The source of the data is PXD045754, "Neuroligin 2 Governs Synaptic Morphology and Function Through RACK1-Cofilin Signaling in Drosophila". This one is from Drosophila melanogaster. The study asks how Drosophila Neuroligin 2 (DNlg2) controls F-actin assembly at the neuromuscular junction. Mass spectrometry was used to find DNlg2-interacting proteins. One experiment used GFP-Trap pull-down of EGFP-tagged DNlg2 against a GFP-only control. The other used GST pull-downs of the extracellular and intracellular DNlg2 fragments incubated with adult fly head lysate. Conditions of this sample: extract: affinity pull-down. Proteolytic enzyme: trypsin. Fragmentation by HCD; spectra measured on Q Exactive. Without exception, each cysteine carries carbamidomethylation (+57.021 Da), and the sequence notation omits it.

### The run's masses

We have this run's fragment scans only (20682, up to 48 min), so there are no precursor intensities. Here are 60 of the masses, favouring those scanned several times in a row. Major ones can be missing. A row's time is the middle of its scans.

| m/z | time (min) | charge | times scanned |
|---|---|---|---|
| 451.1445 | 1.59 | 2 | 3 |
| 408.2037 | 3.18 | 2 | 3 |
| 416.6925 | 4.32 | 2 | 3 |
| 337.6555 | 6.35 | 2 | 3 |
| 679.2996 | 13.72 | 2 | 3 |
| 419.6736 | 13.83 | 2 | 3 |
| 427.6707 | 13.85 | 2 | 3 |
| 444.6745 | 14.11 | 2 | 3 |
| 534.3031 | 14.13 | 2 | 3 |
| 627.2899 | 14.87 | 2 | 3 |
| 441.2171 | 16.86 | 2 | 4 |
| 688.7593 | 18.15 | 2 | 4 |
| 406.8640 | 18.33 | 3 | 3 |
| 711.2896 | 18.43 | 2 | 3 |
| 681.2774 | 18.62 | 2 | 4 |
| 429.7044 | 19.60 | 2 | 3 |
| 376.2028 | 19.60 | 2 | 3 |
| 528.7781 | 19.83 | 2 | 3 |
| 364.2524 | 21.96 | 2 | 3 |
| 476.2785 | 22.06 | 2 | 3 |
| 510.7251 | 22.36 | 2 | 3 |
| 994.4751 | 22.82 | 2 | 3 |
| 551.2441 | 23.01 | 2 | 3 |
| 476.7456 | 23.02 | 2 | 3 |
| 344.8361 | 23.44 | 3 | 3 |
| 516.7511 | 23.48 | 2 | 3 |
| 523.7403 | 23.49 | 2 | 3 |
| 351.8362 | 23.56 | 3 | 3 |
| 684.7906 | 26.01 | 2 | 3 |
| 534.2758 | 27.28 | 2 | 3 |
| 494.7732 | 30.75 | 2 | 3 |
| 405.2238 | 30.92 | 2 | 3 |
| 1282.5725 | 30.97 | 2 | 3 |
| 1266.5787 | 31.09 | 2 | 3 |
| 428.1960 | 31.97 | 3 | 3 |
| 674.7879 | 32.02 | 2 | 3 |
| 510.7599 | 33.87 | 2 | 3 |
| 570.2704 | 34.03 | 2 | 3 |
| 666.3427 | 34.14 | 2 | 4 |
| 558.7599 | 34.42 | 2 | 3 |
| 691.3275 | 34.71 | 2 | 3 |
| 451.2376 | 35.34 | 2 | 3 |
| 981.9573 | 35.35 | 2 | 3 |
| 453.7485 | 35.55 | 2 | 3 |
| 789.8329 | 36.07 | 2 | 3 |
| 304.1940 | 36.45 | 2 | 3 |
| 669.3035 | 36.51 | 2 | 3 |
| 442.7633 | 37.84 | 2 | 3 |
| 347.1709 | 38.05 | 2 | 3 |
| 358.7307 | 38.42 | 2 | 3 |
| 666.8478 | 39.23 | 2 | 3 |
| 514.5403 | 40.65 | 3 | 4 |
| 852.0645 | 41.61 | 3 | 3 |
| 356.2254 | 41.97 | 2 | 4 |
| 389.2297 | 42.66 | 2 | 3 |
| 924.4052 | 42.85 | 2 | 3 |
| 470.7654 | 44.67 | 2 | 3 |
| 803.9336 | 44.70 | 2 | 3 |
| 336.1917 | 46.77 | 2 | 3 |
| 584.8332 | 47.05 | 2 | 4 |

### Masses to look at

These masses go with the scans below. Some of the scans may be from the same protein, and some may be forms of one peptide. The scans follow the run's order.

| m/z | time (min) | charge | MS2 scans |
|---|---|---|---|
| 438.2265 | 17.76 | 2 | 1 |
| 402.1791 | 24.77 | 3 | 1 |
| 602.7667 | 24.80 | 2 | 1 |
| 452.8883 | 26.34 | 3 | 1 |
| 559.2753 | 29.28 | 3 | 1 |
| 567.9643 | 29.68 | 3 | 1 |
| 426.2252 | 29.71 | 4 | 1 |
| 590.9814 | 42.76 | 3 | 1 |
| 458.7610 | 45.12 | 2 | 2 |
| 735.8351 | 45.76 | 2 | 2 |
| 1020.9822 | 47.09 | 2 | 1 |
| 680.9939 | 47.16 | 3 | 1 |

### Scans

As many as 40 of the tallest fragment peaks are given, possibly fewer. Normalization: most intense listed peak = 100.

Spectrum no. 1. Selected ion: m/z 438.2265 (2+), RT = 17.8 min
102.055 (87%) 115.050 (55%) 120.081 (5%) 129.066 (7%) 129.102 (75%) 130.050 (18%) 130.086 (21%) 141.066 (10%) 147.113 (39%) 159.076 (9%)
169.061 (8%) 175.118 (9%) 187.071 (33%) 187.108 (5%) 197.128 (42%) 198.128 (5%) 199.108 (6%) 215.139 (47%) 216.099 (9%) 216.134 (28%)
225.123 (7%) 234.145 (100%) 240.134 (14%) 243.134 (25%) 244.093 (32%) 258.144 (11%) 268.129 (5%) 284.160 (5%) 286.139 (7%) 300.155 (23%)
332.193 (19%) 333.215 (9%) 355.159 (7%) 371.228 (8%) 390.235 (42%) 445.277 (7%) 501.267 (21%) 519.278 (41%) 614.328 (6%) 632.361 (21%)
Marked peaks:
- y1 +K, 147.113
- y2 +S, 234.145
- y3 +V, 333.215
- y4 +G, 390.235
- y5 +E, 519.278
- y6 +I, 632.361
- b2 +GG, 115.050
- b3 +E, 244.093
- y1-H2O, 129.102
- y1-NH3, 130.086
- y2-H2O, 216.134
- y4-NH3++, 187.108
- y5-H2O, 501.267
- a3, 216.099
- internal-GE-CO, 159.076
- internal-GE-H2O, 169.061
- internal-GE, 187.071
- internal-EI-CO, 215.139
- internal-EI-H2O, 225.123
- internal-EI, 243.134
- internal-EGV-H2O, 268.129
- internal-EGV, 286.139
- internal-GEI, 300.155
- imm. E, 102.055
Top candidate: GGEIEGVSK
Assignment confidence: 99%
Lower-ranked matches: -
Source protein: Protein Obscurin (Obsc, A8DYP0)

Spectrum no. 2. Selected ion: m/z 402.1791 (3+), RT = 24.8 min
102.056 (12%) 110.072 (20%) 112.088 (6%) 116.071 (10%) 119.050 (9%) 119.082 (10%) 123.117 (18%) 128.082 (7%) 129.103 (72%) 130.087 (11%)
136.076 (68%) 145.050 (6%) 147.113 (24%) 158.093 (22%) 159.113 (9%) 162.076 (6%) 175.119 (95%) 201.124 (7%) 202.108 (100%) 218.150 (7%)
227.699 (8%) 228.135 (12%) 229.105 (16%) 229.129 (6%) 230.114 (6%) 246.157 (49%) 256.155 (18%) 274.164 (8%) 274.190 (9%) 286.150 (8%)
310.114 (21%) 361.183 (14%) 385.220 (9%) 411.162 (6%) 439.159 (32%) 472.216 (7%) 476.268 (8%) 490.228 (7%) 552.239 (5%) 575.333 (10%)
Marked peaks:
- y1 +R, 175.119
- y2 +A, 246.157
- y3 +D, 361.183
- y4 +E, 490.228
- b3 +DGH, 310.114
- b4 +E, 439.159
- b5 +I, 552.239
- y1-NH3, 158.093
- y2-NH3, 229.129
- y4-H2O, 472.216
- a4, 411.162
- imm. E, 102.056
- imm. H, 110.072
- imm. R-NH3, 112.088
- imm. Y, 136.076
Top candidate: DGHEIYEDAR
Assignment confidence: 99%
Lower-ranked matches: -
Source protein: Protein Obscurin (Obsc, A8DYP0)

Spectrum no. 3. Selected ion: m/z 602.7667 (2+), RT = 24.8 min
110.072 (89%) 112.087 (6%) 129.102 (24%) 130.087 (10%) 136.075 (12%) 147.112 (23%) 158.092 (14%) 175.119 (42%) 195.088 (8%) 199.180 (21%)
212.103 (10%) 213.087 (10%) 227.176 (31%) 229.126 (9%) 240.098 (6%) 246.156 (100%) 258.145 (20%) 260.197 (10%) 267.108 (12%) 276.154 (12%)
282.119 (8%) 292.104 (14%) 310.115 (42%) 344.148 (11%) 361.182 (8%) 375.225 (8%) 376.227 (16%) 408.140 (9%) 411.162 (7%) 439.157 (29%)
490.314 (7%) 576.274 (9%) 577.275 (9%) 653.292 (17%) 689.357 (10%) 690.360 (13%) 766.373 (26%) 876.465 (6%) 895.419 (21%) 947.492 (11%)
The same neutral mass as scan 2, in a different charge state and at about the same time. The peaks in common include scan 2's b3, b4, y1, y2 and y3.
Marked peaks:
- y1 +R, 175.119
- y2 +A, 246.156
- y3 +D, 361.182
- y5 +YE, 653.292
- y6 +I, 766.373
- y7 +E, 895.419
- b3 +DGH, 310.115
- b4 +E, 439.157
- y1-NH3, 158.092
- y2-NH3, 229.126
- b3-H2O, 292.104
- a3, 282.119
- a4, 411.162
- internal-GH, 195.088
- internal-HE, 267.108
- internal-YED, 408.140
- imm. H, 110.072
- imm. R-NH3, 112.087
- imm. Y, 136.075
Top candidate: DGHEIYEDAR
Assignment confidence: 99%
Lower-ranked matches: -
Source protein: Protein Obscurin (Obsc, A8DYP0)

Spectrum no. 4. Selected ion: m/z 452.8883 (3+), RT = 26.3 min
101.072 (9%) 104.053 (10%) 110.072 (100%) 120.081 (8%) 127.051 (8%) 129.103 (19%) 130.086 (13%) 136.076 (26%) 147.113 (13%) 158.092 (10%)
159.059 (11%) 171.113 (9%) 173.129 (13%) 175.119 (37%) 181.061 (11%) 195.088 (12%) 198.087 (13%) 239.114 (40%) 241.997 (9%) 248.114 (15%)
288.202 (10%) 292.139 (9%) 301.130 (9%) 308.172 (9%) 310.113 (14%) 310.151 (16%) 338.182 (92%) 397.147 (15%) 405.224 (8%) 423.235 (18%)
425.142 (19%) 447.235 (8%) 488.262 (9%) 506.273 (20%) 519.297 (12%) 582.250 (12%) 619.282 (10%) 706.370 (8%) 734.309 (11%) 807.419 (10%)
Marked peaks:
- y1 +K, 147.113
- y3 +HY, 447.235
- y5 +GD, 619.282
- y6 +D, 734.309
- b2 +HT, 239.114
- b3 +A, 310.151
- b4 +I, 423.235
- y1-H2O, 129.103
- y1-NH3, 130.086
- b3-H2O, 292.139
- b4-H2O, 405.224
- b5-H2O, 506.273
- internal-HY, 301.130
- internal-GDH, 310.113
- internal-DGDH, 425.142
- imm. H, 110.072
- imm. Y, 136.076
Top candidate: HTAITVDGDHYK
Assignment confidence: 99%
Lower-ranked matches: -
Source protein: Protein Obscurin (Obsc, A8DYP0)

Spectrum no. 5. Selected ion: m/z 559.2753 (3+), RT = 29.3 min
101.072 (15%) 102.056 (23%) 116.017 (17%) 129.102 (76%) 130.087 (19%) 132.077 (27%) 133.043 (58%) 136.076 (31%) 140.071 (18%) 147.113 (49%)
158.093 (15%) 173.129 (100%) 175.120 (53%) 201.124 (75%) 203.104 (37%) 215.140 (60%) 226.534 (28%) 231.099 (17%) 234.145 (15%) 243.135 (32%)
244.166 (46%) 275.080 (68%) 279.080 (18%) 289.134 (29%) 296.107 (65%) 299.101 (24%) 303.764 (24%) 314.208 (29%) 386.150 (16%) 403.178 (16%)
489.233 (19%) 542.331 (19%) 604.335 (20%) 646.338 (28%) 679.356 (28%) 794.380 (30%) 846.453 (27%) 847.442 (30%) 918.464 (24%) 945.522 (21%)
Marked peaks:
- y1 +K, 147.113
- y2 +P, 244.166
- y5 +NCK, 646.338
- y7 +TV, 846.453
- y8 +V, 945.522
- b2 +LE, 243.135
- y1-H2O, 129.102
- y1-NH3, 130.087
- a2, 215.140
- internal-NCK, 403.178
- imm. E, 102.056
- imm. C(cam), 133.043
Top candidate: LEDNCVVTVNCKPK
Assignment confidence: 90%
Lower-ranked matches: -
Source protein: Protein Obscurin (Obsc, A8DYP0)

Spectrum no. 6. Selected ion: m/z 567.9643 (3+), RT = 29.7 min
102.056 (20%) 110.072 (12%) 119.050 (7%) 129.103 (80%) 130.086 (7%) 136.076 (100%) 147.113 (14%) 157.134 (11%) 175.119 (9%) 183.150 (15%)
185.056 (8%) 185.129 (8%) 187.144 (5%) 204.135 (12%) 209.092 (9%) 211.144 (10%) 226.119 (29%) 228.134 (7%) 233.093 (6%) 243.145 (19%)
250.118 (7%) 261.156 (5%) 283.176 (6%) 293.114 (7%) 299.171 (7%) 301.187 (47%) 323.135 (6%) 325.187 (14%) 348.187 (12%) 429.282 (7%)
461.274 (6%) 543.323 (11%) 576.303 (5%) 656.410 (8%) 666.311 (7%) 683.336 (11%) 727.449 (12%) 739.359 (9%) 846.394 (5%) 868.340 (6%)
Marked peaks:
- y1 +K, 147.113
- y2 +G, 204.135
- y3 +P, 301.187
- y4 +K, 429.282
- y5 +N, 543.323
- y6 +I, 656.410
- y7 +A, 727.449
- b6, 683.336
- b7 +Y, 846.394
- y1-H2O, 129.103
- y1-NH3, 130.086
- y3-H2O, 283.176
- b6-NH3, 666.311
- internal-AI-CO, 157.134
- internal-PI-CO, 183.150
- internal-AI, 185.129
- internal-PI, 211.144
- internal-IN, 228.134
- internal-NK, 243.145
- internal-YE, 293.114
- internal-AIN, 299.171
- internal-PIN, 325.187
- imm. E, 102.056
- imm. Y, 136.076
Top candidate: DDKPINYEAINKPGK
Assignment confidence: 99%
Lower-ranked matches: -
Source protein: Protein Obscurin (Obsc, A8DYP0)

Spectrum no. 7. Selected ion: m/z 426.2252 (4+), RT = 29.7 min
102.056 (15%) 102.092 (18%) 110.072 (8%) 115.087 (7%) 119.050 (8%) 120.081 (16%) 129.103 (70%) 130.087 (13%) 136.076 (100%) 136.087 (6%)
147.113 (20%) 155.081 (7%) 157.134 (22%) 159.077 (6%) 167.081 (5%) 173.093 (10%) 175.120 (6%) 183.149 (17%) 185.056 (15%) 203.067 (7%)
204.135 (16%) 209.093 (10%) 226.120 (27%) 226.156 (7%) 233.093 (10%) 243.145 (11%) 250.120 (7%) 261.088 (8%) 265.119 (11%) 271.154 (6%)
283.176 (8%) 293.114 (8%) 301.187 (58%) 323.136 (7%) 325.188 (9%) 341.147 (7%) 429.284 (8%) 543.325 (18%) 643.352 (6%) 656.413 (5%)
Same neutral mass as scan 6, at another charge and at about the same time. Shared peaks include scan 6's y1, y2, y3, y4, y5 and y6.
Marked peaks:
- y1 +K, 147.113
- y2 +G, 204.135
- y3 +P, 301.187
- y4 +K, 429.284
- y5 +N, 543.325
- y6 +I, 656.413
- y1-H2O, 129.103
- y1-NH3, 130.087
- y3-H2O, 283.176
- b3-H2O, 341.147
- a2, 203.067
- internal-PG, 155.081
- internal-KP, 226.156
- internal-NK, 243.145
- internal-YE-CO, 265.119
- internal-YE, 293.114
- internal-PIN, 325.188
- imm. E, 102.056
- imm. Y, 136.076
Top candidate: DDKPINYEAINKPGK
Assignment confidence: 90%
Lower-ranked matches: -
Source protein: Protein Obscurin (Obsc, A8DYP0)

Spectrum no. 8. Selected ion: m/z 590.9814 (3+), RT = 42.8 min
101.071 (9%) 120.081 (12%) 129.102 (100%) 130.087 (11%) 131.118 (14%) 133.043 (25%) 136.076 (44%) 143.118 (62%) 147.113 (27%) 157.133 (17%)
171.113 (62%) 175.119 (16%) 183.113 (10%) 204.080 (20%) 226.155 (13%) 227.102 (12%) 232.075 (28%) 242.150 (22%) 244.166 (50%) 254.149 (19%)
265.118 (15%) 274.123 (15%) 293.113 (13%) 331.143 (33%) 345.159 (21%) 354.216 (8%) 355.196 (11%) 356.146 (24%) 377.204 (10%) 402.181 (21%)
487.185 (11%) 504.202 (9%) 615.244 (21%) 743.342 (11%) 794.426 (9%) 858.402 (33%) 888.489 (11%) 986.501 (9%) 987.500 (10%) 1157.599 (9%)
Marked peaks:
- y1 +K, 147.113
- y2 +P, 244.166
- y7, 858.402
- y8 +K, 986.501
- b2 +VA, 171.113
- y1-H2O, 129.102
- y1-NH3, 130.087
- y2-H2O, 226.155
- y3-H2O, 354.216
- y3-NH3, 355.196
- y6-H2O, 743.342
- a2, 143.118
- internal-AVA, 242.150
- internal-CAV, 331.143
- internal-ALC, 345.159
- internal-PEE, 356.146
- internal-CAVA, 402.181
- internal-PEEM, 487.185
- internal-PEEMQ, 615.244
- imm. Q, 101.071
- imm. C(cam), 133.043
- y8 iso1, 987.500
Top candidate: VALCAVAVKPEEMQPK at M+1
Assignment confidence: 90%
Lower-ranked matches: -
Source protein: Protein Obscurin (Obsc, A8DYP0)

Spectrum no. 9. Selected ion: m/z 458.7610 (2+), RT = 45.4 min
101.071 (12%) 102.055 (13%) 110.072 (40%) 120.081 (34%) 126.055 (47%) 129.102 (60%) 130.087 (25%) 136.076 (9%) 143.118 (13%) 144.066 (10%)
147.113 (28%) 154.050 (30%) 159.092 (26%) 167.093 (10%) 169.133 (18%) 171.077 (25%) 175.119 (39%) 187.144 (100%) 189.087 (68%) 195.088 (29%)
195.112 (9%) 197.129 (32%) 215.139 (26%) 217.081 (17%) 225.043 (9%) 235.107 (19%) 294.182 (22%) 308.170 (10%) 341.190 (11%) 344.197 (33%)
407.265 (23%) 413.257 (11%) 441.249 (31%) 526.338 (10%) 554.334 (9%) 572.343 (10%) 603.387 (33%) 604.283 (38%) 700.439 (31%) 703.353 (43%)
Marked peaks:
- y1 +K, 147.113
- y3 +FL, 407.265
- y5 +PV, 603.387
- y6 +P, 700.439
- b2 +SE, 217.081
- y1-H2O, 129.102
- y1-NH3, 130.087
- a2, 189.087
- internal-PPV, 294.182
- internal-PVF, 344.197
- internal-PPVF, 441.249
- internal-PPVFL, 554.334
- imm. E, 102.055
- imm. F, 120.081
Top candidate: SEPPVFLK
Assignment confidence: 95%
Lower-ranked matches: -
Source protein: Protein Obscurin (Obsc, A8DYP0)

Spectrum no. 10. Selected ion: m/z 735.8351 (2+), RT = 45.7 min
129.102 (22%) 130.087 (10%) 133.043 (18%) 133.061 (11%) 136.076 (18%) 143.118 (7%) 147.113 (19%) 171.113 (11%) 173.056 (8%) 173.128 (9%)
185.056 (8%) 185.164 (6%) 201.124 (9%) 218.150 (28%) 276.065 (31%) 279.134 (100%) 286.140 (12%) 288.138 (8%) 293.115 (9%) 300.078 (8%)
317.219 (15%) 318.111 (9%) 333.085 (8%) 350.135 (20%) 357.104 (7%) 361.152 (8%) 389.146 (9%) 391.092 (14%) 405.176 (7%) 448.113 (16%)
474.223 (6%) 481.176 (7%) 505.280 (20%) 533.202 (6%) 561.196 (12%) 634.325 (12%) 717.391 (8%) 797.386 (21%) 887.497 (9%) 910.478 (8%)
Marked peaks:
- y1 +K, 147.113
- y2 +A, 218.150
- y3 +V, 317.219
- y5 +GM, 505.280
- y6 +E, 634.325
- y7 +Y, 797.386
- y8 +I, 910.478
- b2 +IG, 171.113
- b3 +D, 286.140
- b5 +CD, 561.196
- y1-H2O, 129.102
- y1-NH3, 130.087
- y2-NH3, 201.124
- a2, 143.118
- a5, 533.202
- internal-GMV, 288.138
- internal-EGM, 318.111
- internal-GDC, 333.085
- internal-YEG, 350.135
- internal-DCD, 391.092
- internal-GDCD, 448.113
- internal-YEGM, 481.176
- imm. C(cam), 133.043
- imm. Y, 136.076
Top candidate: IGDCDIYEGMVAK
Assignment confidence: 99%
Lower-ranked matches: -
Source protein: Protein Obscurin (Obsc, A8DYP0)

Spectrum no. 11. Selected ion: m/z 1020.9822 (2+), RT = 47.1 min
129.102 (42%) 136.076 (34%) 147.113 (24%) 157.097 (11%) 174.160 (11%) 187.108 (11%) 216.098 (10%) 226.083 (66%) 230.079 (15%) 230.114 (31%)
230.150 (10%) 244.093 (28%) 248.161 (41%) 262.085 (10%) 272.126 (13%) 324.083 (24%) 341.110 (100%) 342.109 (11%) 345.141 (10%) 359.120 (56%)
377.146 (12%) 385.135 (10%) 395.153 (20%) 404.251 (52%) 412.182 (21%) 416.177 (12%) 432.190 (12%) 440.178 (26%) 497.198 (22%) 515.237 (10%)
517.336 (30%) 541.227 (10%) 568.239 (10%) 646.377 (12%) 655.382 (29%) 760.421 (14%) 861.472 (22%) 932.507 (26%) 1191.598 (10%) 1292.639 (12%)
Marked peaks:
- y1 +K, 147.113
- y2 +T, 248.161
- y4 +GV, 404.251
- y5 +I, 517.336
- y6 +E, 646.377
- y7 +N, 760.421
- y8 +T, 861.472
- y9 +A, 932.507
- y11 +CV, 1191.598
- b2 +EN, 244.093
- b3 +D, 359.120
- y1-H2O, 129.102
- y2-H2O, 230.150
- b2-H2O, 226.083
- b3-H2O, 341.110
- b4-H2O, 440.178
- b5-H2O, 497.198
- b6-H2O, 568.239
- a2, 216.098
- internal-VG, 157.097
- internal-ND, 230.079
- internal-TC, 262.085
- internal-DVG, 272.126
- internal-TNE, 345.141
- internal-ATNE, 416.177
- internal-TCVA, 432.190
- imm. Y, 136.076
Top candidate: ENDVGAYTCVATNEIGVTK
Assignment confidence: 99%
Lower-ranked matches: -
Source protein: Protein Obscurin (Obsc, A8DYP0)

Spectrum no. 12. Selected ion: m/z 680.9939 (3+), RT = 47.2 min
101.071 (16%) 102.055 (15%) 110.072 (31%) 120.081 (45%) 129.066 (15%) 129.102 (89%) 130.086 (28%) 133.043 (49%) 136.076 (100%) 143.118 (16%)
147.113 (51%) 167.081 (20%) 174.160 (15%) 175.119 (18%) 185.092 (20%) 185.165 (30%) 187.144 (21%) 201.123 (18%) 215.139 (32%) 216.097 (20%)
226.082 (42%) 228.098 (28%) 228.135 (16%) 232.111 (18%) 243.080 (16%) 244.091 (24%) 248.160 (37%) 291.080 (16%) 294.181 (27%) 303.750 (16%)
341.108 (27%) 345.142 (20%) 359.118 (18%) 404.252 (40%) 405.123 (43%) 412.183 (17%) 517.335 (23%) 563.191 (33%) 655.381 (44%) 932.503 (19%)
Same neutral mass as scan 11, in a different charge state and at about the same time. The peaks in common include that scan's b2, b3, y1, y2, y4, y5 and y9.
Marked peaks:
- y1 +K, 147.113
- y2 +T, 248.160
- y4 +GV, 404.252
- y5 +I, 517.335
- y9, 932.503
- b2 +EN, 244.091
- b3 +D, 359.118
- y1-H2O, 129.102
- y1-NH3, 130.086
- b2-H2O, 226.082
- b3-H2O, 341.108
- a1, 102.055
- a2, 216.097
- internal-VGA, 228.135
- internal-TNE, 345.142
- imm. C(cam), 133.043
- imm. Y, 136.076
Top candidate: ENDVGAYTCVATNEIGVTK
Assignment confidence: 90%
Lower-ranked matches: -
Source protein: Protein Obscurin (Obsc, A8DYP0)

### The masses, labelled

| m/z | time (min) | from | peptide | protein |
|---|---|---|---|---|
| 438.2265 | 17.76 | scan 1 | GGEIEGVSK | Obsc |
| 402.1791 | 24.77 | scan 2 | DGHEIYEDAR | Obsc |
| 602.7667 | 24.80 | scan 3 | DGHEIYEDAR | Obsc |
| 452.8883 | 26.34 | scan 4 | HTAITVDGDHYK | Obsc |
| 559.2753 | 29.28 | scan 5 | LEDNCVVTVNCKPK | Obsc |
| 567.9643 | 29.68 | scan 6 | DDKPINYEAINKPGK | Obsc |
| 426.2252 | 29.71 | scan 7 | DDKPINYEAINKPGK | Obsc |
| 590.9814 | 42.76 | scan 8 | VALCAVAVKPEEMQPK at M+1 | Obsc |
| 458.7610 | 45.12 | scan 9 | SEPPVFLK | Obsc |
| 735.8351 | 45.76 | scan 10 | IGDCDIYEGMVAK | Obsc |
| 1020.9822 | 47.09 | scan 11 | ENDVGAYTCVATNEIGVTK | Obsc |
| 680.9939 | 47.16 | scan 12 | ENDVGAYTCVATNEIGVTK | Obsc |

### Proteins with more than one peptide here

- Scans 1, 2, 3, 4, 5, 6, 7, 8, 9, 10, 11 and 12: 9 peptides of Protein Obscurin (Obsc, A8DYP0). These scans cover residues 1682-1695, 1730-1739, 1861-1872, 2149-2163, 2190-2208, 2304-2319, 2397-2405, 2714-2721 and 2723-2735 of its 4218 residues.